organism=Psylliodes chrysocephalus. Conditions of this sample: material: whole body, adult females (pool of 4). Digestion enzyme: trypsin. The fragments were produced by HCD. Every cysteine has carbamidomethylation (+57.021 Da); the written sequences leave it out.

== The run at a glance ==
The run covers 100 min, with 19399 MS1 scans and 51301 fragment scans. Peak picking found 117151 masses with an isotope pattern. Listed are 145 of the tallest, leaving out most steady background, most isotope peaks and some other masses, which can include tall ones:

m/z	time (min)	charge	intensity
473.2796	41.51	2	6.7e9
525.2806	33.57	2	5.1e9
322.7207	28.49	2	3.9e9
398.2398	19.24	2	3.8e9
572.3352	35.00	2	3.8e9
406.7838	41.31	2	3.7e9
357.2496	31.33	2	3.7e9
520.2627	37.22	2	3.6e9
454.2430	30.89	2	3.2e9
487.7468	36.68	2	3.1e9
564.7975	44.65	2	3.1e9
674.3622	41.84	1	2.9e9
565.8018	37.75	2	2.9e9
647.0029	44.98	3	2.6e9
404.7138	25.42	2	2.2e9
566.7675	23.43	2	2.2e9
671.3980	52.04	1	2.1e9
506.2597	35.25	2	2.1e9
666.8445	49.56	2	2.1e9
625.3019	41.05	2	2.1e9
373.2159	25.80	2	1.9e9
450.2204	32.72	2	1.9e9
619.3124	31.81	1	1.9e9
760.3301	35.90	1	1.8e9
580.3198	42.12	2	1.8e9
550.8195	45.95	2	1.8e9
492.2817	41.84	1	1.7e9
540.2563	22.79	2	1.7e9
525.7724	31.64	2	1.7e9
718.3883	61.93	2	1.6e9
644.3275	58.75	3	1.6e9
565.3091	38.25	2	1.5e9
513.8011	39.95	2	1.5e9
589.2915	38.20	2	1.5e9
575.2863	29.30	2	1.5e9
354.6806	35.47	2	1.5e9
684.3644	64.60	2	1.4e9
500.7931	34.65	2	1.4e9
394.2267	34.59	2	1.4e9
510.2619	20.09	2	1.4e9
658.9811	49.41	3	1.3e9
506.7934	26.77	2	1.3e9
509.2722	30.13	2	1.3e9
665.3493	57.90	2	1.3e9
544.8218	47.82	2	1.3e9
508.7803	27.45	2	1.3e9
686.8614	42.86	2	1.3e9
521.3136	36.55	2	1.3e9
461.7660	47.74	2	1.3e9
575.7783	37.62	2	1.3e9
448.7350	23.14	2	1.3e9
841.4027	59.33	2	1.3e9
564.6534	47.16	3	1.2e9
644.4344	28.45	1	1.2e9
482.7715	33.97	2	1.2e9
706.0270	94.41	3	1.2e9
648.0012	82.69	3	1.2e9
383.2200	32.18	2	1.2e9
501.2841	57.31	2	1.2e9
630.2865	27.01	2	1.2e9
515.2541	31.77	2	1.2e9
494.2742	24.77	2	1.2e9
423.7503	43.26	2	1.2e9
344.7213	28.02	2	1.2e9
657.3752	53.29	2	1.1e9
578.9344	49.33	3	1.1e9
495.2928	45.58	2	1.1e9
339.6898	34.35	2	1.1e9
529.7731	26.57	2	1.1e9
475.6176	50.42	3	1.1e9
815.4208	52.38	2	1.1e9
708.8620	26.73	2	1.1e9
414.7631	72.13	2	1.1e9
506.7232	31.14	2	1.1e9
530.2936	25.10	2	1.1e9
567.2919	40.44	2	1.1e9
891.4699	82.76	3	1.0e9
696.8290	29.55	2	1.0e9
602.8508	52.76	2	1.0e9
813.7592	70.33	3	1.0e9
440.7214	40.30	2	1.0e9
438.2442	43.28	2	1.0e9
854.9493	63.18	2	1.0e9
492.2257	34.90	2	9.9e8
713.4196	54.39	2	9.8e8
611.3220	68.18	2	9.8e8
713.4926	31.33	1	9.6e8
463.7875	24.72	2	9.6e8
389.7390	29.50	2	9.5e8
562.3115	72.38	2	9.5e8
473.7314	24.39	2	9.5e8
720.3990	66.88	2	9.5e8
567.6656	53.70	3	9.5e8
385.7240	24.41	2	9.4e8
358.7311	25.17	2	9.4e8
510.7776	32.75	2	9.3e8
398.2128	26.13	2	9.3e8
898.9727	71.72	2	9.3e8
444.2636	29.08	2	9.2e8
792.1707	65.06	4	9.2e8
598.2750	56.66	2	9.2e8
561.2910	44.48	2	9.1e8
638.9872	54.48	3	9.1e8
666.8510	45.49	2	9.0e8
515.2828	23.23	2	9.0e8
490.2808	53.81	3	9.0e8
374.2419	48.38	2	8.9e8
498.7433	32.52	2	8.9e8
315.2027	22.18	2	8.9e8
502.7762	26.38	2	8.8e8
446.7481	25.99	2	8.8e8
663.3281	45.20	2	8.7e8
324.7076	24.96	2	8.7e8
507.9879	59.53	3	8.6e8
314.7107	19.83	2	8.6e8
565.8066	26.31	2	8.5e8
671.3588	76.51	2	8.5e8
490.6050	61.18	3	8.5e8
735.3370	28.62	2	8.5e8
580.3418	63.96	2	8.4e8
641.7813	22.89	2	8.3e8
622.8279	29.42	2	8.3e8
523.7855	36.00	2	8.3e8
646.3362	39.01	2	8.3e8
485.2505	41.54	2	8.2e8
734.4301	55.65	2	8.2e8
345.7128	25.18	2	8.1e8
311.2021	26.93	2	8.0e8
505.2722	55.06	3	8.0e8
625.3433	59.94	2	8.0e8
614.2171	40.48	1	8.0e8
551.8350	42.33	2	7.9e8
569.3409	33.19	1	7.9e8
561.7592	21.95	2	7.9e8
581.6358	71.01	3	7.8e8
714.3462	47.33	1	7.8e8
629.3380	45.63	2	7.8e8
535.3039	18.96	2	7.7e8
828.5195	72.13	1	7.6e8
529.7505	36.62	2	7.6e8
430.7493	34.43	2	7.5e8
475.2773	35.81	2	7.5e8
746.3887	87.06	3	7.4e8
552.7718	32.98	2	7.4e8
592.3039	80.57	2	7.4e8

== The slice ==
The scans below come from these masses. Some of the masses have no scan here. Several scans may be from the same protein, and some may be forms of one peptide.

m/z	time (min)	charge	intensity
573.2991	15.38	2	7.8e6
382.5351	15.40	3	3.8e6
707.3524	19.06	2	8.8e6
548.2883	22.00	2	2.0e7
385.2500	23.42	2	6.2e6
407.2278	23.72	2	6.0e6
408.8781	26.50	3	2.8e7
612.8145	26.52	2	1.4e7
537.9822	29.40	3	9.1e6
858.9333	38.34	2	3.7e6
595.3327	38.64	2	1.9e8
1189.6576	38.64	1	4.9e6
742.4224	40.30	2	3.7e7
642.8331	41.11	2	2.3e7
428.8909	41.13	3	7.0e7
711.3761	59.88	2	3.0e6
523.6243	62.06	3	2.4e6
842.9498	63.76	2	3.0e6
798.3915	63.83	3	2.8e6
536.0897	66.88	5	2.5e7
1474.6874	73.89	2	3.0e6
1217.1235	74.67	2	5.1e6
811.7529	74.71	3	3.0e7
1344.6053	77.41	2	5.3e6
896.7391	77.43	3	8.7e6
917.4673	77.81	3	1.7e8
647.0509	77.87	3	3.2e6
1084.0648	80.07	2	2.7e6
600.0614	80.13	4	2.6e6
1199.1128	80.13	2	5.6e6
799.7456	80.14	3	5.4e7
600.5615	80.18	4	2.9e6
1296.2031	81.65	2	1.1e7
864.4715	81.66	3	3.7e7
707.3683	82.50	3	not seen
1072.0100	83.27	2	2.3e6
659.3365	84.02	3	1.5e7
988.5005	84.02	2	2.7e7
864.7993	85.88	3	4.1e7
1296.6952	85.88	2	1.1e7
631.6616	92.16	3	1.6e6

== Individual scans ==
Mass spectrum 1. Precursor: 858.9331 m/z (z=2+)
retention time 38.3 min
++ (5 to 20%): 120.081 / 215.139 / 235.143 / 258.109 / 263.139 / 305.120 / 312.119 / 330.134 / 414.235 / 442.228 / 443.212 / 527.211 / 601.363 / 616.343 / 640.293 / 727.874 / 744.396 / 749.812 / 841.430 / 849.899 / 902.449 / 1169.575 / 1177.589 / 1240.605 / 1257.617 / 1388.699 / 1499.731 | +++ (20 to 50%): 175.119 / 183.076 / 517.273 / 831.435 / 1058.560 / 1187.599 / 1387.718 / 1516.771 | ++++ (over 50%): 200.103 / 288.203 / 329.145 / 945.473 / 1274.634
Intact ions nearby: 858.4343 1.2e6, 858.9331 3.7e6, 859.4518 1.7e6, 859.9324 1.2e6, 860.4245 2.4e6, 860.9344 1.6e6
Top candidate: YVLTAGHCVIGEIER
Probability correct: 55%
Source protein: CLIP domain-containing serine protease (PSYICH_LOCUS7476, A0A9P0CWK1), if the peptide is right
Identified fragments: 175.119 = y1 | 235.143 = a2 | 263.139 = b2 | 727.874 = y13++ | 1169.575 = y10 | 1240.605 = y11

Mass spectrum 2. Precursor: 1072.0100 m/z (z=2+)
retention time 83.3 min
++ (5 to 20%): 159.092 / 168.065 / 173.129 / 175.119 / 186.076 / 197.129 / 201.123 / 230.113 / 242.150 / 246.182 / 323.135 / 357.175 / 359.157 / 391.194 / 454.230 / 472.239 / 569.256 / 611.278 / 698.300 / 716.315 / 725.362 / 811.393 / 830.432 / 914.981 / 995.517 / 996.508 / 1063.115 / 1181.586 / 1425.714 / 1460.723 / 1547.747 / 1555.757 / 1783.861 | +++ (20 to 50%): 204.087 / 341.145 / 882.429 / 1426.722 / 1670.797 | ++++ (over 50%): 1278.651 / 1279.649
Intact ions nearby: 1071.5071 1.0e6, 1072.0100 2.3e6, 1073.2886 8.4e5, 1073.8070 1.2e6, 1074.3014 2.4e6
Top candidate: ETQLDEFPWLASLGYTDR at M+2
Probability correct: 90%
Source protein: CLIP domain-containing serine protease (PSYICH_LOCUS7476, A0A9P0CWK1)
Identified fragments: 159.092 = Imm-W | 173.129 = internal SL-CO | 175.119 = y1 | 201.123 = internal SL | 230.113 = internal TQ | 242.150 = internal QL | 341.145 = b3-H2O | 357.175 = internal QLD | 359.157 = b3 | 391.194 = y3 | 454.230 = b4-H2O | 472.239 = b4 | 569.256 = b5-H2O | 611.278 = y5 | 698.300 = b6-H2O | 716.315 = b6 | 811.393 = y7 | 882.429 = y8 | 995.517 = y9 | 1181.586 = y10 | 1278.651 = y11 | 1279.649 = y11 isotope | 1425.714 = y12 | 1426.722 = y12 isotope

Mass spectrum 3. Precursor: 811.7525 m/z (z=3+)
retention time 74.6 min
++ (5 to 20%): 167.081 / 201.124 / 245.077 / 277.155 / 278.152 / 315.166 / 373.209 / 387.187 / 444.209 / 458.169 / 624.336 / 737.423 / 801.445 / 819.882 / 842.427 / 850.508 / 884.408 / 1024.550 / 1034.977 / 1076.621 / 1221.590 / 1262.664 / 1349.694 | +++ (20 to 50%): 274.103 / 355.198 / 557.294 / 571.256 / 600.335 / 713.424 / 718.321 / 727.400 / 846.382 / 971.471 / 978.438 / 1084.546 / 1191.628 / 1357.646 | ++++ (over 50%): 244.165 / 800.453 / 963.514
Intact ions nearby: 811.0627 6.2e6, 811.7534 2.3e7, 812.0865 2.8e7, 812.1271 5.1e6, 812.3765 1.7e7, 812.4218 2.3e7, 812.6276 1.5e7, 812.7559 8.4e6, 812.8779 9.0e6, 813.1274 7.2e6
Top candidate: ADKEIGLDELSADIYSLNLEPK
Probability correct: 99%
Source protein: Pyruvate dehydrogenase E1 component subunit alpha (PSYICH_LOCUS2013, A0A9P0CGI7)
Identified fragments: 201.124 = internal LS | 244.165 = y2 | 245.077 = internal DE | 274.103 = internal SAD | 277.155 = internal IY | 315.166 = b3 | 355.198 = y3-H2O | 373.209 = y3 | 387.187 = internal LSAD | 444.209 = b4 | 557.294 = b5 | 600.335 = y5 | 713.424 = y6 | 727.400 = b7 | 800.453 = y7 | 842.427 = b8 | 963.514 = y8 | 971.471 = b9 | 1084.546 = b10 | 1191.628 = y10 | 1262.664 = y11 | 1349.694 = y12 | 1357.646 = b13
Probable second peptide in the scan: CPEALFQPSFLGMESCGIHETVYNSIMK [z=4] - 278.152 = y2 | 458.169 = b4 | 571.256 = b5 | 718.321 = b6 | 846.382 = b7 | 1221.590 = y10

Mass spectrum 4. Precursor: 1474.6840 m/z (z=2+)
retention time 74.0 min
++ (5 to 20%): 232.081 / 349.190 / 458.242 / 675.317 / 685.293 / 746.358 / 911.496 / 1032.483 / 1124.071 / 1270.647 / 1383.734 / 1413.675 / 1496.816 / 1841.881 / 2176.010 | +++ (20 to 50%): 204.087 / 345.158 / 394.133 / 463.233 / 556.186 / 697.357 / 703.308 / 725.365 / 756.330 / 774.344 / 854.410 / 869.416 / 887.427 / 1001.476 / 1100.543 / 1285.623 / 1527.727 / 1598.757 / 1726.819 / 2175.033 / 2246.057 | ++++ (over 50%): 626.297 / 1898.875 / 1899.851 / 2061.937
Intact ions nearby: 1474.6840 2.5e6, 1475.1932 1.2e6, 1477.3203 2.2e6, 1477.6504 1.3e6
Top candidate: GTDGVCIALYGDGAANQGQVFEVYNMAK
Probability correct: 99%
Source protein: Pyruvate dehydrogenase E1 component subunit alpha (PSYICH_LOCUS2013, A0A9P0CGI7)
Identified fragments: 345.158 = internal CIA | 349.190 = y3 | 458.242 = internal CIAL | 463.233 = y4 | 626.297 = y5 | 675.317 = a7 | 685.293 = b7-H2O | 703.308 = b7 | 725.365 = y6 | 756.330 = b8-H2O | 774.344 = b8 | 854.410 = y7 | 869.416 = b9-H2O | 887.427 = b9 | 1001.476 = y8 | 1032.483 = b10-H2O | 1100.543 = y9 | 1285.623 = y11 | 1413.675 = y12 | 1527.727 = y13 | 1598.757 = y14 | 1726.819 = y16 | 1898.875 = y18 | 2061.937 = y19 | 2175.033 = y20 | 2246.057 = y21

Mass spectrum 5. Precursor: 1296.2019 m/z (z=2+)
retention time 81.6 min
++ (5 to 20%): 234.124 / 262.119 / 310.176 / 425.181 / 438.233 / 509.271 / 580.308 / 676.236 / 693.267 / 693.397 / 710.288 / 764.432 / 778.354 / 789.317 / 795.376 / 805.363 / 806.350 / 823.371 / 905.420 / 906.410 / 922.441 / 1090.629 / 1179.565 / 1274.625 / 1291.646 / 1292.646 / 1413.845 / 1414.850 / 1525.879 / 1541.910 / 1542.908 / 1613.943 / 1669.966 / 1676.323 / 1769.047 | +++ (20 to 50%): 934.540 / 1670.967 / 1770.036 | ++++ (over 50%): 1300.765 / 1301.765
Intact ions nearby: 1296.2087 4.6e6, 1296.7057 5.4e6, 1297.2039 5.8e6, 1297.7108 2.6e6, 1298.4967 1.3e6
Top candidate: NFYGGNGIVGAQIPLGVGIALAAQYK
Probability correct: 99%
Source protein: Pyruvate dehydrogenase E1 component subunit alpha (PSYICH_LOCUS2013, A0A9P0CGI7)
Identified fragments: 234.124 = a2 | 262.119 = b2 | 310.176 = y2 | 425.181 = b3 | 438.233 = y3 | 509.271 = y4 | 580.308 = y5 | 693.267 = b7-NH3 | 693.397 = y6 | 710.288 = b7 | 764.432 = y7 | 795.376 = a8 | 805.363 = b8-H2O | 806.350 = b8-NH3 | 823.371 = b8 | 905.420 = b9-NH3 | 922.441 = b9 | 934.540 = y9 | 1090.629 = y11 | 1274.625 = b13-NH3 | 1291.646 = b13 | 1292.646 = b13 isotope | 1300.765 = y13 | 1301.765 = y13 isotope | 1413.845 = y14 | 1414.850 = y14 isotope | 1541.910 = y15 | 1669.966 = y17 | 1769.047 = y18

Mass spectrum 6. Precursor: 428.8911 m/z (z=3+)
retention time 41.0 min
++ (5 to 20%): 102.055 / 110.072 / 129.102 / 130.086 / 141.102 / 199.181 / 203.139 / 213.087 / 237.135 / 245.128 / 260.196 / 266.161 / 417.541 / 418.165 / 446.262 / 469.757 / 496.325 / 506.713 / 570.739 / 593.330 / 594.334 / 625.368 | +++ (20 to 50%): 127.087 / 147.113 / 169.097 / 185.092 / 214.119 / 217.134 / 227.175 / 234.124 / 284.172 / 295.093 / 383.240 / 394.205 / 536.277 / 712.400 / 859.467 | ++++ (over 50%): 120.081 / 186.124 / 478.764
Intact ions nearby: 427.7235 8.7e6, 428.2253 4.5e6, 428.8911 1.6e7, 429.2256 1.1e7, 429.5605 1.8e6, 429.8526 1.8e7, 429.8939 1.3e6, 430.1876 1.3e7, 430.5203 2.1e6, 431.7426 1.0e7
Top candidate: NVDPFSELVHK
Probability correct: 99%
Source protein: Pyruvate dehydrogenase E1 component subunit alpha (PSYICH_LOCUS2013, A0A9P0CGI7)
Identified fragments: 102.055 = Imm-E | 110.072 = Imm-H | 120.081 = Imm-F | 129.102 = y1-H2O | 130.086 = y1-NH3 | 147.113 = y1 | 185.092 = internal DP-CO | 186.124 = a2 | 213.087 = internal DP | 214.119 = b2 | 217.134 = internal PF-CO | 237.135 = internal VH | 245.128 = internal PF | 266.161 = y2-H2O | 284.172 = y2 | 383.240 = y3 | 469.757 = y8-H2O++ | 478.764 = y8++ | 496.325 = y4 | 536.277 = y9++ | 625.368 = y5 | 712.400 = y6 | 859.467 = y7

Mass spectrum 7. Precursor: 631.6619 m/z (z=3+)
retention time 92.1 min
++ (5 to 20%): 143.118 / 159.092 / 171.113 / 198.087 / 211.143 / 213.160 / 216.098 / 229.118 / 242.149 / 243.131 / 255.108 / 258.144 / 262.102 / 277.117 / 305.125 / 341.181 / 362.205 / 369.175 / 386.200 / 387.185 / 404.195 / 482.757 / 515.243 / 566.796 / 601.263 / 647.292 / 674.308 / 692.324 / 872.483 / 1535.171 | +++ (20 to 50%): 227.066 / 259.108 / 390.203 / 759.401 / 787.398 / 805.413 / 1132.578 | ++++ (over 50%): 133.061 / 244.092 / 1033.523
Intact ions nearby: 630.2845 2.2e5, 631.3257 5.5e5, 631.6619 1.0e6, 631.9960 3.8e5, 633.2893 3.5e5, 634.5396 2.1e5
Top candidate: no confident match

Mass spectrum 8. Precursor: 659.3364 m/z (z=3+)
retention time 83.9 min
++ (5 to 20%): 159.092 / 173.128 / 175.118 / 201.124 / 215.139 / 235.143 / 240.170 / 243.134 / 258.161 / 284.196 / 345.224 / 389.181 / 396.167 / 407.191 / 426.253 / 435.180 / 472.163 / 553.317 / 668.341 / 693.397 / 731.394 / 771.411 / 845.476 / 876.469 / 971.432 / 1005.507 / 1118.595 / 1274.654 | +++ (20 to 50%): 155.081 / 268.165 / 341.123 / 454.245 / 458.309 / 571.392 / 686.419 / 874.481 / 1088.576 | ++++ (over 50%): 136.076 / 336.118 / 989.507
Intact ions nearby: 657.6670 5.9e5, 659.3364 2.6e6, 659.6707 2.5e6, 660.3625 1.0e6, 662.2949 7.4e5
Top candidate: GDYVPGIWVDGMDILAVR
Probability correct: 99%
Source protein: Pyruvate dehydrogenase E1 component subunit alpha (PSYICH_LOCUS2013, A0A9P0CGI7)
Identified fragments: 136.076 = Imm-Y | 155.081 = internal PG | 159.092 = Imm-W | 175.118 = y1 | 268.165 = internal PGI | 284.196 = internal LAV | 336.118 = b3 | 345.224 = y3 | 454.245 = internal PGIW | 458.309 = y4 | 571.392 = y5 | 668.341 = internal PGIWVD | 686.419 = y6 | 771.411 = y14++ | 874.481 = y8 | 989.507 = y9 | 1088.576 = y10 | 1274.654 = y11

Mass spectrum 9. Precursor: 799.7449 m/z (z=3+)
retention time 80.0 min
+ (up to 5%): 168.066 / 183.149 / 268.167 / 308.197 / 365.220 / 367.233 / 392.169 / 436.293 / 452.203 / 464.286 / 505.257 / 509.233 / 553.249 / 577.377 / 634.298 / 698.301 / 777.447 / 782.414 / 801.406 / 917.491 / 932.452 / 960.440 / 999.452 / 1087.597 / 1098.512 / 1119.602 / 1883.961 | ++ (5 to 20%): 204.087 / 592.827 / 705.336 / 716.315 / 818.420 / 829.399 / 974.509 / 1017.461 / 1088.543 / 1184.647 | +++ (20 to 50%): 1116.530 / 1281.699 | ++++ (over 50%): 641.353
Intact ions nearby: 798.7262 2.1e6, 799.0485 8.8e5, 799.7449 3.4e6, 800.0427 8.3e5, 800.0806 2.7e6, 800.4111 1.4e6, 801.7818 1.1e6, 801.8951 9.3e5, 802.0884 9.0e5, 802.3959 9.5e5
Top candidate: AHGWTYLMGVPPIGVLAELCGR
Probability correct: 99%
Source protein: Pyruvate dehydrogenase E1 component subunit alpha (PSYICH_LOCUS2013, A0A9P0CGI7)
Identified fragments: 268.167 = internal PIG | 308.197 = internal PPI | 365.220 = internal PPIG | 367.233 = internal PIGV | 392.169 = y3 | 452.203 = b4 | 464.286 = internal PPIGV | 505.257 = y4 | 509.233 = b9++ | 553.249 = b5 | 592.827 = y11++ | 634.298 = y5 | 641.353 = y12++ | 698.301 = b6-H2O | 705.336 = y6 | 716.315 = b6 | 801.406 = a7 | 818.420 = y7 | 829.399 = b7 | 917.491 = y8 | 960.440 = b8 | 974.509 = y9 | 999.452 = b9-H2O | 1017.461 = b9 | 1087.597 = y10 | 1098.512 = b10-H2O | 1116.530 = b10 | 1184.647 = y11 | 1281.699 = y12

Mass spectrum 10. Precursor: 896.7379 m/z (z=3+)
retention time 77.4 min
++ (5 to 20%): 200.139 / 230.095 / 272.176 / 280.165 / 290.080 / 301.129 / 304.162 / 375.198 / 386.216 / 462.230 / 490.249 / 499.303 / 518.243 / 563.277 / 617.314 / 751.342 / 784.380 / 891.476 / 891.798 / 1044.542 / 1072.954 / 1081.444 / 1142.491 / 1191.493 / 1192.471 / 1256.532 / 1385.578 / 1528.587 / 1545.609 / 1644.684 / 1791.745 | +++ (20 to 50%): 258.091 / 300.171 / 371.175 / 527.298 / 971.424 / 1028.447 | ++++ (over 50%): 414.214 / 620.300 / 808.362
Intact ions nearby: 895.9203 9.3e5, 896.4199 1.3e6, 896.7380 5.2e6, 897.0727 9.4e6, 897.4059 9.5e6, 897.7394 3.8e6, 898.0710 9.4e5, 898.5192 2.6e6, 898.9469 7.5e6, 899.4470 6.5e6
Top candidate: LWNIPCIFVCENNGYGMGTSAER
Probability correct: 99%
Source protein: Pyruvate dehydrogenase E1 component subunit alpha (PSYICH_LOCUS2013, A0A9P0CGI7)
Identified fragments: 230.095 = internal PC-CO | 258.091 = internal PC | 272.176 = a2 | 290.080 = internal CE | 300.171 = b2 | 301.129 = internal WN | 304.162 = y2 | 371.175 = internal IPC | 375.198 = y3 | 386.216 = a3 | 414.214 = b3 | 462.230 = y4 | 499.303 = a4 | 518.243 = internal PCIF | 527.298 = b4 | 563.277 = y5 | 617.314 = internal PCIFV | 620.300 = y6 | 751.342 = y7 | 784.380 = b6 | 808.362 = y8 | 971.424 = y9 | 1028.447 = y10 | 1044.542 = b8 | 1072.954 = y19-NH3++ | 1142.491 = y11 | 1256.532 = y12 | 1385.578 = y13 | 1528.587 = y14-NH3 | 1545.609 = y14 | 1644.684 = y15 | 1791.745 = y16

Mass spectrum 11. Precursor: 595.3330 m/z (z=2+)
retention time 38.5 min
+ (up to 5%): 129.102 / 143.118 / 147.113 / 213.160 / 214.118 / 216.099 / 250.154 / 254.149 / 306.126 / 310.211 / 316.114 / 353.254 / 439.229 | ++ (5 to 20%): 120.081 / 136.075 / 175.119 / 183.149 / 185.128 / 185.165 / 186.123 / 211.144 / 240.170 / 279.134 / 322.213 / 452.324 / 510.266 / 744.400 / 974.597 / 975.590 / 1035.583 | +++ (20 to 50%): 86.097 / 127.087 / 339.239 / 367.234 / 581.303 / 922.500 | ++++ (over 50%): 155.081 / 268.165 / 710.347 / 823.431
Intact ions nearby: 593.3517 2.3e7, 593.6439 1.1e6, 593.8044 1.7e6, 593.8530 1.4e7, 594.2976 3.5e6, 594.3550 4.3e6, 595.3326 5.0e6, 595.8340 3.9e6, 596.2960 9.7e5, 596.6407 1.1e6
Top candidate: GPLVIEAATYR
Probability correct: 99%
Source protein: Pyruvate dehydrogenase E1 component subunit alpha (PSYICH_LOCUS2013, A0A9P0CGI7)
Identified fragments: 86.097 = Imm-L/I | 127.087 = a2 | 136.075 = Imm-Y | 155.081 = b2 | 175.119 = y1 | 183.149 = internal PL-CO | 185.165 = internal LV-CO | 211.144 = internal PL | 213.160 = internal LV | 240.170 = a3 | 250.154 = b3-H2O | 268.165 = b3 | 310.211 = internal PLV | 339.239 = a4 | 367.234 = b4 | 439.229 = y3 | 510.266 = y4 | 581.303 = y5 | 710.347 = y6 | 823.431 = y7 | 922.500 = y8 | 1035.583 = y9

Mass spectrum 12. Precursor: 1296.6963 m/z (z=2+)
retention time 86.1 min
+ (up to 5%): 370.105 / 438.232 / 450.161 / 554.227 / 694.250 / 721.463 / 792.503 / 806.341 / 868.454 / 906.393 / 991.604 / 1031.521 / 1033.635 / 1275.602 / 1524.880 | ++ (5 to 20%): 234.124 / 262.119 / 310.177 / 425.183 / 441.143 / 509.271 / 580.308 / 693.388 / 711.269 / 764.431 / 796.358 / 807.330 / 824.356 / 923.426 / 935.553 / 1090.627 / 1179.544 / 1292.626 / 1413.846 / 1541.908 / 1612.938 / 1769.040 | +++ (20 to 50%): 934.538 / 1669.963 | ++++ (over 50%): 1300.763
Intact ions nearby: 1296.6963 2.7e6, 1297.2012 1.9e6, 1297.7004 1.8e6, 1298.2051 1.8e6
Compared with scan 5, this peptide measures about 0.99 Da heavier. The peaks in common include scan 5's y7, y9, y11, y13, y14, y15, y17 and y18. Moved by the same mass: that scan's b7 to 711.269, b8 to 824.356, b9 to 923.426, b13 to 1292.626.
Top candidate: NFYGGN(+0.98)GIVGAQIPLGVGIALAAQYK
Probability correct: 90%
Source protein: Pyruvate dehydrogenase E1 component subunit alpha (PSYICH_LOCUS2013, A0A9P0CGI7)
Identified fragments: 234.124 = a2 | 262.119 = b2 | 310.177 = y2 | 425.183 = b3 | 438.232 = y3 | 509.271 = y4 | 580.308 = y5 | 693.388 = y6 | 694.250 = b7-NH3 | 711.269 = b7 | 764.431 = y7 | 796.358 = a8 | 806.341 = b8-H2O | 807.330 = b8-NH3 | 824.356 = b8 | 906.393 = b9-NH3 | 923.426 = b9 | 934.538 = y9 | 1090.627 = y11 | 1179.544 = b12 | 1275.602 = b13-NH3 | 1292.626 = b13 | 1300.763 = y13 | 1413.846 = y14 | 1524.880 = y15-NH3 | 1541.908 = y15 | 1612.938 = y16 | 1669.963 = y17 | 1769.040 = y18

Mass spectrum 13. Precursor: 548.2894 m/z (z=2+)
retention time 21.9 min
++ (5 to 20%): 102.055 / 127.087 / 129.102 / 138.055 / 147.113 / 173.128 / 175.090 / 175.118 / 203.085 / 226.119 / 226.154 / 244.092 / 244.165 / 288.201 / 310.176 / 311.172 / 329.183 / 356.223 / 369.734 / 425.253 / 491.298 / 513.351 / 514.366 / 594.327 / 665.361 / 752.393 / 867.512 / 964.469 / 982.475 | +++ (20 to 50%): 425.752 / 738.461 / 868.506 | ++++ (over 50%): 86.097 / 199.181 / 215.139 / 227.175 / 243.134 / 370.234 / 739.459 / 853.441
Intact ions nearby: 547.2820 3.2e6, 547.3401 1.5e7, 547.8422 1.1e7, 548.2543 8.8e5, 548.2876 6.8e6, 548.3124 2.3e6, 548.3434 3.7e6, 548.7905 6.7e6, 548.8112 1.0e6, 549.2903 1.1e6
Top candidate: LETSAGNLYK
Probability correct: 99%
Source protein: Pyruvate dehydrogenase E1 component subunit alpha (PSYICH_LOCUS2013, A0A9P0CGI7)
Identified fragments: 86.097 = Imm-L/I | 102.055 = Imm-E | 129.102 = y1-H2O | 147.113 = y1 | 215.139 = a2 | 243.134 = b2 | 310.176 = y2 | 594.327 = y5 | 665.361 = y6 | 752.393 = y7 | 853.441 = y8 | 964.469 = y9-H2O | 982.475 = y9

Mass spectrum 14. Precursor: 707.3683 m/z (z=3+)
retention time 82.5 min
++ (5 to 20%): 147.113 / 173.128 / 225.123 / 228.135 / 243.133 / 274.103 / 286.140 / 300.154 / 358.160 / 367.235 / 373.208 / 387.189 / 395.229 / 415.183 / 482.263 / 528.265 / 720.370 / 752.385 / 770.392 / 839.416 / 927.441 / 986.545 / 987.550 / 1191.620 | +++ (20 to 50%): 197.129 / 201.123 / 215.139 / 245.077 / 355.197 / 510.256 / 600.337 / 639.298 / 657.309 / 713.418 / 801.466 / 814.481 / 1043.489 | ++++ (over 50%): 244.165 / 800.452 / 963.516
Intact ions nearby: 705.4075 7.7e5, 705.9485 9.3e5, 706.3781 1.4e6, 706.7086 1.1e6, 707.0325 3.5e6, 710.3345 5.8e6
Top candidate: EIGLDELSADIYSLNLEPK at M+1
Probability correct: 99%
Source protein: Pyruvate dehydrogenase E1 component subunit alpha (PSYICH_LOCUS2013, A0A9P0CGI7)
Identified fragments: 147.113 = y1 | 173.128 = internal LS-CO | 201.123 = internal LS | 215.139 = a2 | 225.123 = b2-H2O | 228.135 = internal LN | 243.133 = b2 | 244.165 = y2 | 245.077 = internal DE | 274.103 = internal SAD | 286.140 = internal GLD | 300.154 = b3 | 355.197 = y3-H2O | 358.160 = internal LDE | 373.208 = y3 | 387.189 = internal LSAD | 395.229 = b4-H2O | 415.183 = internal GLDE | 482.263 = y8++ | 510.256 = b5-H2O | 528.265 = b5 | 600.337 = y5 | 639.298 = b6-H2O | 657.309 = b6 | 713.418 = y6 | 752.385 = b7-H2O | 770.392 = b7 | 800.452 = y7 | 839.416 = b8-H2O | 963.516 = y8 | 1043.489 = b10 | 1191.620 = y10

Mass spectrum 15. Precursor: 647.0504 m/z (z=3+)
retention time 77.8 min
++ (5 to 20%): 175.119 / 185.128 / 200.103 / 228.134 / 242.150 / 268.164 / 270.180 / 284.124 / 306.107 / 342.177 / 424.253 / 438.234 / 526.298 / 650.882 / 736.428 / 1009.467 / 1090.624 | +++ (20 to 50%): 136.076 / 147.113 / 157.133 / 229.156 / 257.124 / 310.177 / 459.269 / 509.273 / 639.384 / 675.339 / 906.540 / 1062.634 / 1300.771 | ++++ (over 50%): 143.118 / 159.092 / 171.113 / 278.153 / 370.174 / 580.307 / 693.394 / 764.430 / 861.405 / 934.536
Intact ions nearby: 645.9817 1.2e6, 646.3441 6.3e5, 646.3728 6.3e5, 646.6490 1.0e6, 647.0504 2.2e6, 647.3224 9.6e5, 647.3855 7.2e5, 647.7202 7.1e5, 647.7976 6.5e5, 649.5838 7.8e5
Relative to scan 5, this peptide measures about 652.26 Da lighter. The peaks in common include that scan's y3, y4, y5, y6, y7, y9, y11 and y13. Moved by the same mass: scan 5's b8 to 171.113 (b2 here), b9 to 270.180 (b3 here), b13 to 639.384 (b7 here).
Top candidate: GIVGAQIPLGVGIALAAQYK
Probability correct: 99%
Source protein: Pyruvate dehydrogenase E1 component subunit alpha (PSYICH_LOCUS2013, A0A9P0CGI7)
Identified fragments: 136.076 = Imm-Y | 143.118 = a2 | 147.113 = y1 | 157.133 = internal IA-CO | 171.113 = b2 | 185.128 = internal IA | 200.103 = internal AQ | 228.134 = internal VGA | 242.150 = internal QI | 257.124 = internal GAQ | 268.164 = internal PLG | 270.180 = b3 | 310.177 = y2 | 424.253 = internal PLGVG | 438.234 = y3 | 509.273 = y4 | 526.298 = b6 | 580.307 = y5 | 639.384 = b7 | 650.882 = y13++ | 693.394 = y6 | 736.428 = b8 | 764.430 = y7 | 906.540 = b10 | 934.536 = y9 | 1062.634 = b12 | 1090.624 = y11 | 1300.771 = y13

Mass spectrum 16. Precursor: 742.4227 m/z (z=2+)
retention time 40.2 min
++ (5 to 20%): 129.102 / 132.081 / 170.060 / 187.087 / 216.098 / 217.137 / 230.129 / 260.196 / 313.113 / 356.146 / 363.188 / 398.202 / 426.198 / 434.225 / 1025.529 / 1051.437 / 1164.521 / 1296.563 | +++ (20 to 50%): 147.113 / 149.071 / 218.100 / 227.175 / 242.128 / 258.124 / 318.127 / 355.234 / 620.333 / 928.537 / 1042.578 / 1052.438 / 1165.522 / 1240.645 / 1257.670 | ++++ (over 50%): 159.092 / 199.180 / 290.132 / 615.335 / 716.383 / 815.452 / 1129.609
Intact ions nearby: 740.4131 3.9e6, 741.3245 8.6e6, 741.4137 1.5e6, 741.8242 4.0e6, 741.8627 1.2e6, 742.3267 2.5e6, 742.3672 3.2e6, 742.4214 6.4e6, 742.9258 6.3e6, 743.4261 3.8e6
Top candidate: IIQSNLVTPEEIK
Probability correct: 99%
Source protein: Pyruvate dehydrogenase E1 component subunit alpha (PSYICH_LOCUS2013, A0A9P0CGI7)
Identified fragments: 129.102 = y1-H2O | 147.113 = y1 | 199.180 = a2 | 216.098 = internal QS | 227.175 = b2 | 260.196 = y2 | 355.234 = b3 | 356.146 = internal PEE | 615.335 = y5 | 620.333 = y11-H2O++ | 716.383 = y6 | 815.452 = y7 | 928.537 = y8 | 1042.578 = y9 | 1129.609 = y10 | 1240.645 = y11-NH3 | 1257.670 = y11
Probable second peptide in the scan: WMLNEDQMATDK [z=2] - 318.127 = b2 | 363.188 = y3 | 434.225 = y4 | 1051.437 = y9 | 1164.521 = y10

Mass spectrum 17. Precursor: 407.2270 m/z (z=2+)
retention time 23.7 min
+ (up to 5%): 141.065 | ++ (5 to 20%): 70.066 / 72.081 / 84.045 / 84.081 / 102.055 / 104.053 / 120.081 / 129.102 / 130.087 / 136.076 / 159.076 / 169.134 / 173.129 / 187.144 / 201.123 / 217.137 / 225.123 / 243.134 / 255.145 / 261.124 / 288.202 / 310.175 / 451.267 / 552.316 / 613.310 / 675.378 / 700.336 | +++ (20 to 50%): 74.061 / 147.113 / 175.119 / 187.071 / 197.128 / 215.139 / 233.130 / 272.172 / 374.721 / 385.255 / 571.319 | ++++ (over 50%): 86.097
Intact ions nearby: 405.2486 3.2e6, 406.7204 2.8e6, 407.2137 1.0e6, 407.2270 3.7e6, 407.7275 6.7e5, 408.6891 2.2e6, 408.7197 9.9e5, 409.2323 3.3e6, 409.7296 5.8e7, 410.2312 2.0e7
Top candidate: ELGEIPR
Probability correct: 95%
Source protein: Uncharacterized protein (PSYICH_LOCUS9389, A0A9P0GGN6)
Identified fragments: 70.066 = Imm-P | 84.045 = Imm-E-H2O | 86.097 = Imm-L/I | 102.055 = a1 | 159.076 = internal GE-CO | 175.119 = y1 | 187.071 = internal GE | 215.139 = a2 | 225.123 = b2-H2O | 243.134 = b2 | 255.145 = y2-NH3 | 272.172 = y2 | 385.255 = y3 | 571.319 = y5

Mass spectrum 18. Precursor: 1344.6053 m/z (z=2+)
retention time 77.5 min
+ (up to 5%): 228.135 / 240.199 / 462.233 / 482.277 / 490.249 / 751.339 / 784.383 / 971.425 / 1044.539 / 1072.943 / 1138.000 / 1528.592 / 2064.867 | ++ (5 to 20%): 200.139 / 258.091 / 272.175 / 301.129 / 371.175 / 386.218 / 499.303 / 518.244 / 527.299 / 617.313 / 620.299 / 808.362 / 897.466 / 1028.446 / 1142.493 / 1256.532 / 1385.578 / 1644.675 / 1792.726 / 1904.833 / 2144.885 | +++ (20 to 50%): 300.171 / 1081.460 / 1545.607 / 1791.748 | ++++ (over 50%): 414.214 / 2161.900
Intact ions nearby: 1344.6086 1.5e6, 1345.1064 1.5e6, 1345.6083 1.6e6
The same neutral mass as scan 10, at another charge and at about the same time. Recurring here: scan 10's y9, y10, y11, y12, y13, y14, y15 and y16.
Top candidate: LWNIPCIFVCENNGYGMGTSAER
Probability correct: 99%
Source protein: Pyruvate dehydrogenase E1 component subunit alpha (PSYICH_LOCUS2013, A0A9P0CGI7)
Identified fragments: 200.139 = internal NI-CO | 228.135 = internal NI | 258.091 = internal PC | 272.175 = a2 | 300.171 = b2 | 301.129 = internal WN | 371.175 = internal IPC | 386.218 = a3 | 414.214 = b3 | 462.233 = y4 | 499.303 = a4 | 518.244 = internal PCIF | 527.299 = b4 | 617.313 = internal PCIFV | 620.299 = y6 | 751.339 = y7 | 784.383 = b6 | 808.362 = y8 | 897.466 = b7 | 971.425 = y9 | 1028.446 = y10 | 1044.539 = b8 | 1072.943 = y19-NH3++ | 1081.460 = y19++ | 1138.000 = y20++ | 1142.493 = y11 | 1256.532 = y12 | 1385.578 = y13 | 1528.592 = y14-NH3 | 1545.607 = y14 | 1644.675 = y15 | 1791.748 = y16 | 1904.833 = y17 | 2064.867 = y18 | 2144.885 = y19-NH3 | 2161.900 = y19

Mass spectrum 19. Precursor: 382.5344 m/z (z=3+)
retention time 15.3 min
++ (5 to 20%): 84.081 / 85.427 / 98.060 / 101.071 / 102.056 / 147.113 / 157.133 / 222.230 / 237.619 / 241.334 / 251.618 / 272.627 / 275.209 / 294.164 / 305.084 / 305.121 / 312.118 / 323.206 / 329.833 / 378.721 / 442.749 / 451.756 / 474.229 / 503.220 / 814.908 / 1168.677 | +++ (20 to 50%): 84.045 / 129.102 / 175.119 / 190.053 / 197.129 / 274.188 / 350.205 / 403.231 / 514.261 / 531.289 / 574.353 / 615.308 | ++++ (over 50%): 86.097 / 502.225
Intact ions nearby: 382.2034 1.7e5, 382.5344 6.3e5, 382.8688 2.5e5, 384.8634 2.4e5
Top candidate: TRDEIQEVR
Probability correct: 99%
Source protein: Pyruvate dehydrogenase E1 component subunit alpha (PSYICH_LOCUS2013, A0A9P0CGI7)
Identified fragments: 84.045 = Imm-E-H2O | 86.097 = Imm-L/I | 101.071 = Imm-Q | 102.056 = Imm-E | 175.119 = y1 | 251.618 = b4++ | 274.188 = y2 | 403.231 = y3 | 474.229 = a4 | 502.225 = b4 | 514.261 = y4-NH3 | 531.289 = y4 | 615.308 = b5

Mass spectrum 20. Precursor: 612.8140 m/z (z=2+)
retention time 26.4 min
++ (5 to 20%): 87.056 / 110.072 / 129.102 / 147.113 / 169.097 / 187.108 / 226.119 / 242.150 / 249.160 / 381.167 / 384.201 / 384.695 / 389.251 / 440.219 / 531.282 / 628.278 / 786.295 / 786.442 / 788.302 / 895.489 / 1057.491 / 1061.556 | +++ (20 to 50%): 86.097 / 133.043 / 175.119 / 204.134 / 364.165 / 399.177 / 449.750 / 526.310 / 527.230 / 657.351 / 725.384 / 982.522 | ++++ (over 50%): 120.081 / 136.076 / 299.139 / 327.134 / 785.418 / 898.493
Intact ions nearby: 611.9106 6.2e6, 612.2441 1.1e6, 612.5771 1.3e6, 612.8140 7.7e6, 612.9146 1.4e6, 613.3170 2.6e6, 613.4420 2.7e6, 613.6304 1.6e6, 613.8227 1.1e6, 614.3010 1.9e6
Top candidate: YYIQMHTIR
Probability correct: 99%
Source protein: Pyruvate dehydrogenase E1 component subunit alpha (PSYICH_LOCUS2013, A0A9P0CGI7)
Identified fragments: 86.097 = Imm-L/I | 110.072 = Imm-H | 136.076 = Imm-Y | 175.119 = y1 | 242.150 = internal IQ | 299.139 = a2 | 327.134 = b2 | 384.201 = y6-H2O++ | 384.695 = y6-NH3++ | 389.251 = y3 | 440.219 = b3 | 449.750 = y7++ | 526.310 = y4 | 531.282 = y8++ | 657.351 = y5 | 898.493 = y7 | 1061.556 = y8

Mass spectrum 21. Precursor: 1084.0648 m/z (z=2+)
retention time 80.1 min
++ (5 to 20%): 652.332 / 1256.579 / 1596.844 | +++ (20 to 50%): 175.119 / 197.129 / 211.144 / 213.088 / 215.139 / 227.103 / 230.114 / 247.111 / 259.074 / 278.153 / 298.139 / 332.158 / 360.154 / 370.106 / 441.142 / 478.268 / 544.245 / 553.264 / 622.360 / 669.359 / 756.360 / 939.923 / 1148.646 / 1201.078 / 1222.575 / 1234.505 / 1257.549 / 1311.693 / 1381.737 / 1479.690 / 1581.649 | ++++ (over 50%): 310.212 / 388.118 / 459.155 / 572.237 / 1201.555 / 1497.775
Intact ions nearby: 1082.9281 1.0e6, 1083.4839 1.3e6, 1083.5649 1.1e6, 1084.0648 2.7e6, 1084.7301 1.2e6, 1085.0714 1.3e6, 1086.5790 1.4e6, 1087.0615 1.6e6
Top candidate: SSANPLVWYQEGIVSFGALK at M+1
Probability correct: 90%
Source protein: CLIP domain-containing serine protease (PSYICH_LOCUS7476, A0A9P0CWK1)
Identified fragments: 310.212 = internal PLV | 332.158 = a4 | 360.154 = b4 | 553.264 = b6-NH3 | 622.360 = y6 | 652.332 = b7-NH3 | 669.359 = b7 | 1148.646 = y11 | 1311.693 = y12 | 1497.775 = y13 | 1596.844 = y14

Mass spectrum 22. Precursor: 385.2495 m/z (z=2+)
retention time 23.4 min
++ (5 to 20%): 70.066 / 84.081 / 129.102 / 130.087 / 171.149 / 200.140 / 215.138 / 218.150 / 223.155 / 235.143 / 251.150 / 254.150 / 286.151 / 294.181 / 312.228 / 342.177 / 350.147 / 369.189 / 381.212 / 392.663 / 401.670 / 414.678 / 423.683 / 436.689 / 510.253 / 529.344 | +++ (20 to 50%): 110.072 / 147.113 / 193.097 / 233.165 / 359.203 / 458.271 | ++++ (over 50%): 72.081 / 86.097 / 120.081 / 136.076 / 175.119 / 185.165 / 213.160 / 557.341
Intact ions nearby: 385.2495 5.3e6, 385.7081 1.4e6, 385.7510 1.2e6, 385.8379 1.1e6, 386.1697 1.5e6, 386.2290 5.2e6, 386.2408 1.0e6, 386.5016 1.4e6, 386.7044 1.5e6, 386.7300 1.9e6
Top candidate: VLVVPSR
Probability correct: 60%
Source protein: Uncharacterized protein (PSYICH_LOCUS9389, A0A9P0GGN6), if the peptide is right
Identified fragments: 70.066 = Imm-P | 72.081 = Imm-V | 86.097 = Imm-L/I | 175.119 = y1 | 185.165 = a2 | 213.160 = b2 | 312.228 = b3 | 342.177 = y3-NH3 | 359.203 = y3 | 458.271 = y4 | 557.341 = y5

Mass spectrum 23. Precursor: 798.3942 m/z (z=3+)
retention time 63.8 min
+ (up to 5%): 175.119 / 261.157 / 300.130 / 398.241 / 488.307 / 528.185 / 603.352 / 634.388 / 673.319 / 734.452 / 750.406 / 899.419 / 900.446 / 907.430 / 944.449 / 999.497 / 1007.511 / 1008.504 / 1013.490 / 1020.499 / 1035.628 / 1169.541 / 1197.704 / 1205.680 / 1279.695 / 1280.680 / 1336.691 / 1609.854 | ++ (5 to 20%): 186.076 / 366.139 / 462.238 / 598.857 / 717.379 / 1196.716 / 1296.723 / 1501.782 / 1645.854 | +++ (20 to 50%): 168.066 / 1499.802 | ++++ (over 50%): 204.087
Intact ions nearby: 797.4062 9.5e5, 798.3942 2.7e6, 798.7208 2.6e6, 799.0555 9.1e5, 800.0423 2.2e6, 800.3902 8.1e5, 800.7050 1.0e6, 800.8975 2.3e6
Top candidate: VDYTNFIRPICLPEPNEASR at M+2
Probability correct: 45%
Not ruled out: VDYTNFIRPICLPEPN(+0.98)EASR at M+1 (prob. 10%); VDYTN(+0.98)FIRPICLPEPNEASR at M+1 (prob. 10%)
Source protein: CLIP domain-containing serine protease (PSYICH_LOCUS7476, A0A9P0CWK1), if the peptide is right
Identified fragments for the leading candidate: 175.119 = y1 | 673.319 = y6 | 899.419 = y8 | 1007.511 = y17++

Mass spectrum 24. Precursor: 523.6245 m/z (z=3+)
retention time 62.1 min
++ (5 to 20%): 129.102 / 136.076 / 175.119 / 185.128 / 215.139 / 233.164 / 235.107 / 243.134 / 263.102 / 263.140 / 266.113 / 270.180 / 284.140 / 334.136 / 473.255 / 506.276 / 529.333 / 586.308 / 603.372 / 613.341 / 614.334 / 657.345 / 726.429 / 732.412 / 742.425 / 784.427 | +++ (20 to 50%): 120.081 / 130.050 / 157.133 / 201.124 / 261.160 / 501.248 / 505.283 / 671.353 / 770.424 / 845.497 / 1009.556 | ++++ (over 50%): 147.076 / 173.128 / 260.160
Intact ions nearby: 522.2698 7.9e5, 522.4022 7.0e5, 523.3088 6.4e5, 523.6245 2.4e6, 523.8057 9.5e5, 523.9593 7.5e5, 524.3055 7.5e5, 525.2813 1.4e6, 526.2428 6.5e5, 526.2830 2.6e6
Top candidate: IADFLPWIHTTVR
Probability correct: 90%
Source protein: CLIP domain-containing serine protease (PSYICH_LOCUS7476, A0A9P0CWK1)
Identified fragments: 120.081 = Imm-F | 157.133 = a2 | 175.119 = y1 | 185.128 = b2 | 505.283 = y8++ | 613.341 = y5 | 726.429 = y6 | 1009.556 = y8

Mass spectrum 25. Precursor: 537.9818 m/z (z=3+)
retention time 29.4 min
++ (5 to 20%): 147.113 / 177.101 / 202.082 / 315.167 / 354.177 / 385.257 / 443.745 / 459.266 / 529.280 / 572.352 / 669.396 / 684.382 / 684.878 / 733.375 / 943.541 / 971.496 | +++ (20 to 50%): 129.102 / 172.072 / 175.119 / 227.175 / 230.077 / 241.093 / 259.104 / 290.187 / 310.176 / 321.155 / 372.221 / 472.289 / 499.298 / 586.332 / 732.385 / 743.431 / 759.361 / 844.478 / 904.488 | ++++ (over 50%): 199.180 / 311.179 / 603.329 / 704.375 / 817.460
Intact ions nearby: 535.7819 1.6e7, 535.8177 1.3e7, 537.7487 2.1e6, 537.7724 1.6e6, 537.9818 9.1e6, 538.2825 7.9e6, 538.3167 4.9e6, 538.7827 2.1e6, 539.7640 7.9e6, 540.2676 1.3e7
Against scan 16, this peptide measures about 128.09 Da heavier. Shared peaks include scan 16's b2 and y1. Shifted by that mass: that scan's y5 to 743.431 (y6 here), y6 to 844.478 (y7 here), y7 to 943.541 (y8 here).
Top candidate: IIQSNLVTPEEIKK
Probability correct: 90%
Source protein: Pyruvate dehydrogenase E1 component subunit alpha (PSYICH_LOCUS2013, A0A9P0CGI7)
Identified fragments: 129.102 = y1-H2O | 147.113 = y1 | 199.180 = a2 | 227.175 = b2 | 315.167 = internal SNL | 372.221 = y6++ | 669.396 = b6 | 684.382 = y12-H2O++ | 684.878 = y12-NH3++ | 743.431 = y6 | 844.478 = y7 | 943.541 = y8
Probable second peptide in the scan: NGSLTMSPLR [z=2] - 172.072 = b2 | 175.119 = y1 | 259.104 = b3 | 385.257 = y3 | 472.289 = y4 | 603.329 = y5 | 704.375 = y6 | 817.460 = y7 | 904.488 = y8

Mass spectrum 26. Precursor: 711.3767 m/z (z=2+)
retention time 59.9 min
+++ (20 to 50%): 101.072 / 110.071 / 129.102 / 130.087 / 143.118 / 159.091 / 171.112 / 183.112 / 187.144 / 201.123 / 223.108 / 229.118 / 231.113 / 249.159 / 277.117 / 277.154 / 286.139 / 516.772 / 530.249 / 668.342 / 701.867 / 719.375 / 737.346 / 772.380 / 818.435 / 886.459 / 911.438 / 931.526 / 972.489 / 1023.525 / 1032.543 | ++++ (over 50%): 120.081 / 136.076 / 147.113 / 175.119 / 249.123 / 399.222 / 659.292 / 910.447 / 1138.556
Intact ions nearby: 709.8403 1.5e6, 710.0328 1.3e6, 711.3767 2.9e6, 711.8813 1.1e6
Top candidate: LGLDINQYNMLK
Probability correct: 99%
Source protein: Calcium uniporter protein (PSYICH_LOCUS2302, A0A9P0G3X5)
Identified fragments: 101.072 = Imm-Q | 129.102 = y1-H2O | 130.087 = y1-NH3 | 136.076 = Imm-Y | 143.118 = a2 | 147.113 = y1 | 171.112 = b2 | 286.139 = internal GLD | 399.222 = b4 | 668.342 = y5 | 910.447 = y7 | 1023.525 = y8 | 1138.556 = y9
Probable second peptide in the scan: EFLSYQDSGMSLIEMSHR [z=3] - 175.119 = y1 | 277.117 = b2 | 530.249 = y4 | 659.292 = y5 | 772.380 = y6 | 972.489 = y8

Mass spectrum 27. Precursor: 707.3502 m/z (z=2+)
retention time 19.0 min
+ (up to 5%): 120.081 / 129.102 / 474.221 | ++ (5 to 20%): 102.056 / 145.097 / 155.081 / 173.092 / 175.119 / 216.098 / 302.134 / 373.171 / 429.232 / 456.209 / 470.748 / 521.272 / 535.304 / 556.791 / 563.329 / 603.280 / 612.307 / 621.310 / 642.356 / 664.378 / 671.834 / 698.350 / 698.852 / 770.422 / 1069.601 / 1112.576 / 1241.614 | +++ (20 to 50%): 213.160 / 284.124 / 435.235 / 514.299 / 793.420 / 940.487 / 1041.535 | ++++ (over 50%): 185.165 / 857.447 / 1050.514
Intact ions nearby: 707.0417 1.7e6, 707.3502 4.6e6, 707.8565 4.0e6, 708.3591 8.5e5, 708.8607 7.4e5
Top candidate: ATEATFETKPYR
Probability correct: 99%
Source protein: Pyruvate dehydrogenase E1 component subunit alpha (PSYICH_LOCUS2013, A0A9P0CGI7)
Identified fragments: 102.056 = Imm-E | 120.081 = Imm-F | 145.097 = a2 | 155.081 = b2-H2O | 173.092 = b2 | 175.119 = y1 | 284.124 = b3-H2O | 302.134 = b3 | 373.171 = b4 | 435.235 = y3 | 456.209 = b5-H2O | 470.748 = y7++ | 474.221 = b5 | 521.272 = y8++ | 556.791 = y9++ | 563.329 = y4 | 603.280 = b6-H2O | 612.307 = y10-H2O++ | 621.310 = y10++ | 664.378 = y5 | 671.834 = y11++ | 698.350 = precursor-H2O++ | 698.852 = precursor-H2O++ isotope | 793.420 = y6 | 940.487 = y7 | 1041.535 = y8 | 1112.576 = y9 | 1241.614 = y10

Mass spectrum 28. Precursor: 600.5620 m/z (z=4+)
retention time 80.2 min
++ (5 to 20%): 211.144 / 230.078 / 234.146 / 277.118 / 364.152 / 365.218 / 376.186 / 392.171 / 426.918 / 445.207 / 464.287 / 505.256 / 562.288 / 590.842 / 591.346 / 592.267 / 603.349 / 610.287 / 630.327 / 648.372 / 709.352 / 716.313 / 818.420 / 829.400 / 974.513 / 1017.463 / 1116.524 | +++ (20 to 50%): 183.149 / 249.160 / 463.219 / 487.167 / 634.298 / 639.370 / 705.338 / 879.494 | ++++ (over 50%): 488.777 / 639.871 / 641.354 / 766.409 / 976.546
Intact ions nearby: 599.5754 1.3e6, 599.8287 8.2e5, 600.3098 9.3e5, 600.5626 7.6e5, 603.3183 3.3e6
Top candidate: AHGWTYLMGVPPIGVLAELCGR at M+2
Probability correct: 90%
Source protein: Pyruvate dehydrogenase E1 component subunit alpha (PSYICH_LOCUS2013, A0A9P0CGI7)
Identified fragments: 365.218 = internal PPIG | 392.171 = y3 | 464.287 = internal PPIGV | 505.256 = y4 | 634.298 = y5 | 641.354 = y12++ | 705.338 = y6 | 716.313 = b6 | 818.420 = y7 | 829.400 = b7 | 974.513 = y9 | 1017.463 = b9 | 1116.524 = b10

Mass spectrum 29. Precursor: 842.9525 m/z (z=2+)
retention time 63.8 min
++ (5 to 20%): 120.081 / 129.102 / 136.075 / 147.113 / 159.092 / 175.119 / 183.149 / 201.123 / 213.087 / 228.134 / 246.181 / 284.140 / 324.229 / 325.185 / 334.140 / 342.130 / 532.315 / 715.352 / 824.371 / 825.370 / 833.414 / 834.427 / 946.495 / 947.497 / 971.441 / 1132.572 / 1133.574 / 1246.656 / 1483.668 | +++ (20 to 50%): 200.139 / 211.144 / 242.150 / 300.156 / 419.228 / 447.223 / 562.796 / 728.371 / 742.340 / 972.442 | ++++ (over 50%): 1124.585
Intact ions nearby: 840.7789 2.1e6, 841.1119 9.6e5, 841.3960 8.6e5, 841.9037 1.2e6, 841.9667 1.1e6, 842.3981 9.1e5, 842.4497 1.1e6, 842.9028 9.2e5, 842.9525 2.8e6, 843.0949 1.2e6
Top candidate: IADFLPWIHTTVRD at M+1
Probability correct: 65%
Source protein: CLIP domain-containing serine protease (PSYICH_LOCUS7476, A0A9P0CWK1), if the peptide is right
Identified fragments: 120.081 = Imm-F | 159.092 = Imm-W | 300.156 = b3 | 334.140 = internal ADF | 419.228 = a4 | 447.223 = b4 | 562.796 = y9++ | 728.371 = y6 | 1124.585 = y9

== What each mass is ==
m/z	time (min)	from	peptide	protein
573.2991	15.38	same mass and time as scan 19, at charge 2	TRDEIQEVR	Pyruvate dehydrogenase E1 component subunit alpha (A0A9P0CGI7)
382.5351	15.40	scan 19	TRDEIQEVR	Pyruvate dehydrogenase E1 component subunit alpha (A0A9P0CGI7)
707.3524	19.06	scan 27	ATEATFETKPYR	Pyruvate dehydrogenase E1 component subunit alpha (A0A9P0CGI7)
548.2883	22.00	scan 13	LETSAGNLYK	Pyruvate dehydrogenase E1 component subunit alpha (A0A9P0CGI7)
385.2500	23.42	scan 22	VLVVPSR (uncertain)	Uncharacterized protein (A0A9P0GGN6), if the peptide is right
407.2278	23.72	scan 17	ELGEIPR	Uncharacterized protein (A0A9P0GGN6)
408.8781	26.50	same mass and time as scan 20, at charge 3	YYIQMHTIR	Pyruvate dehydrogenase E1 component subunit alpha (A0A9P0CGI7)
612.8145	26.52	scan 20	YYIQMHTIR	Pyruvate dehydrogenase E1 component subunit alpha (A0A9P0CGI7)
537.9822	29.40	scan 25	IIQSNLVTPEEIKK	Pyruvate dehydrogenase E1 component subunit alpha (A0A9P0CGI7)
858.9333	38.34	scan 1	YVLTAGHCVIGEIER (uncertain)	CLIP domain-containing serine protease (A0A9P0CWK1), if the peptide is right
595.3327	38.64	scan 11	GPLVIEAATYR	Pyruvate dehydrogenase E1 component subunit alpha (A0A9P0CGI7)
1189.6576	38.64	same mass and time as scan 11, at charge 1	GPLVIEAATYR	Pyruvate dehydrogenase E1 component subunit alpha (A0A9P0CGI7)
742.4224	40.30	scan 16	IIQSNLVTPEEIK	Pyruvate dehydrogenase E1 component subunit alpha (A0A9P0CGI7)
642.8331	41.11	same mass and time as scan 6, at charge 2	NVDPFSELVHK	Pyruvate dehydrogenase E1 component subunit alpha (A0A9P0CGI7)
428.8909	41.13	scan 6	NVDPFSELVHK	Pyruvate dehydrogenase E1 component subunit alpha (A0A9P0CGI7)
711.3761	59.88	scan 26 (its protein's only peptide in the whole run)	LGLDINQYNMLK	Calcium uniporter protein (A0A9P0G3X5) (rests on one peptide)
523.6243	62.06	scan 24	IADFLPWIHTTVR	CLIP domain-containing serine protease (A0A9P0CWK1)
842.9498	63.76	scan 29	IADFLPWIHTTVRD at M+1 (uncertain)	CLIP domain-containing serine protease (A0A9P0CWK1), if the peptide is right
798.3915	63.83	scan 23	VDYTNFIRPICLPEPNEASR at M+2 (only a guess)	CLIP domain-containing serine protease (A0A9P0CWK1), if the peptide is right
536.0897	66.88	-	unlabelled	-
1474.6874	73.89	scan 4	GTDGVCIALYGDGAANQGQVFEVYNMAK	Pyruvate dehydrogenase E1 component subunit alpha (A0A9P0CGI7)
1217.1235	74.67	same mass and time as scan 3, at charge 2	ADKEIGLDELSADIYSLNLEPK	Pyruvate dehydrogenase E1 component subunit alpha (A0A9P0CGI7)
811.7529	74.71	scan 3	ADKEIGLDELSADIYSLNLEPK	Pyruvate dehydrogenase E1 component subunit alpha (A0A9P0CGI7)
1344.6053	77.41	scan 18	LWNIPCIFVCENNGYGMGTSAER	Pyruvate dehydrogenase E1 component subunit alpha (A0A9P0CGI7)
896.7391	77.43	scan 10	LWNIPCIFVCENNGYGMGTSAER	Pyruvate dehydrogenase E1 component subunit alpha (A0A9P0CGI7)
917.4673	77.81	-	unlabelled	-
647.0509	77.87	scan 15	GIVGAQIPLGVGIALAAQYK	Pyruvate dehydrogenase E1 component subunit alpha (A0A9P0CGI7)
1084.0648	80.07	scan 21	SSANPLVWYQEGIVSFGALK at M+1	CLIP domain-containing serine protease (A0A9P0CWK1)
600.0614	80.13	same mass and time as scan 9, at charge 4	AHGWTYLMGVPPIGVLAELCGR	Pyruvate dehydrogenase E1 component subunit alpha (A0A9P0CGI7)
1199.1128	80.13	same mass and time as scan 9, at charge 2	AHGWTYLMGVPPIGVLAELCGR	Pyruvate dehydrogenase E1 component subunit alpha (A0A9P0CGI7)
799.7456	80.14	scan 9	AHGWTYLMGVPPIGVLAELCGR	Pyruvate dehydrogenase E1 component subunit alpha (A0A9P0CGI7)
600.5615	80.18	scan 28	AHGWTYLMGVPPIGVLAELCGR at M+2	Pyruvate dehydrogenase E1 component subunit alpha (A0A9P0CGI7)
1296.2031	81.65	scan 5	NFYGGNGIVGAQIPLGVGIALAAQYK	Pyruvate dehydrogenase E1 component subunit alpha (A0A9P0CGI7)
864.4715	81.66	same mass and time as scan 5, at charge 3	NFYGGNGIVGAQIPLGVGIALAAQYK	Pyruvate dehydrogenase E1 component subunit alpha (A0A9P0CGI7)
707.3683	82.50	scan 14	EIGLDELSADIYSLNLEPK at M+1	Pyruvate dehydrogenase E1 component subunit alpha (A0A9P0CGI7)
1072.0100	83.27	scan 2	ETQLDEFPWLASLGYTDR at M+2	CLIP domain-containing serine protease (A0A9P0CWK1)
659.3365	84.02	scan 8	GDYVPGIWVDGMDILAVR	Pyruvate dehydrogenase E1 component subunit alpha (A0A9P0CGI7)
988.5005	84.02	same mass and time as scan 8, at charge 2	GDYVPGIWVDGMDILAVR	Pyruvate dehydrogenase E1 component subunit alpha (A0A9P0CGI7)
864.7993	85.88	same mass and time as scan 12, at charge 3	NFYGGN(+0.98)GIVGAQIPLGVGIALAAQYK	Pyruvate dehydrogenase E1 component subunit alpha (A0A9P0CGI7)
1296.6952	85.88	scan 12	NFYGGN(+0.98)GIVGAQIPLGVGIALAAQYK	Pyruvate dehydrogenase E1 component subunit alpha (A0A9P0CGI7)
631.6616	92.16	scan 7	unlabelled	-

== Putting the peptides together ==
- Scans 2, 21 and 24: 3 peptides of CLIP domain-containing serine protease (PSYICH_LOCUS7476, A0A9P0CWK1). These scans cover residues 140-157, 345-364 and 377-389 of its 390 residues. Scans 1, 23 and 29 may belong here too.
- Scans 3, 4, 5, 6, 8, 9, 10, 11, 12, 13, 14, 15, 16, 18, 19, 20, 25, 27 and 28: 16 peptides of Pyruvate dehydrogenase E1 component subunit alpha (PSYICH_LOCUS2013, A0A9P0CGI7). These scans cover residues 30-41, 63-71, 73-82, 119-140, 158-234, 245-262, 277-287, 302-310, 323-336, 354-375 and 378-388 of its 396 residues.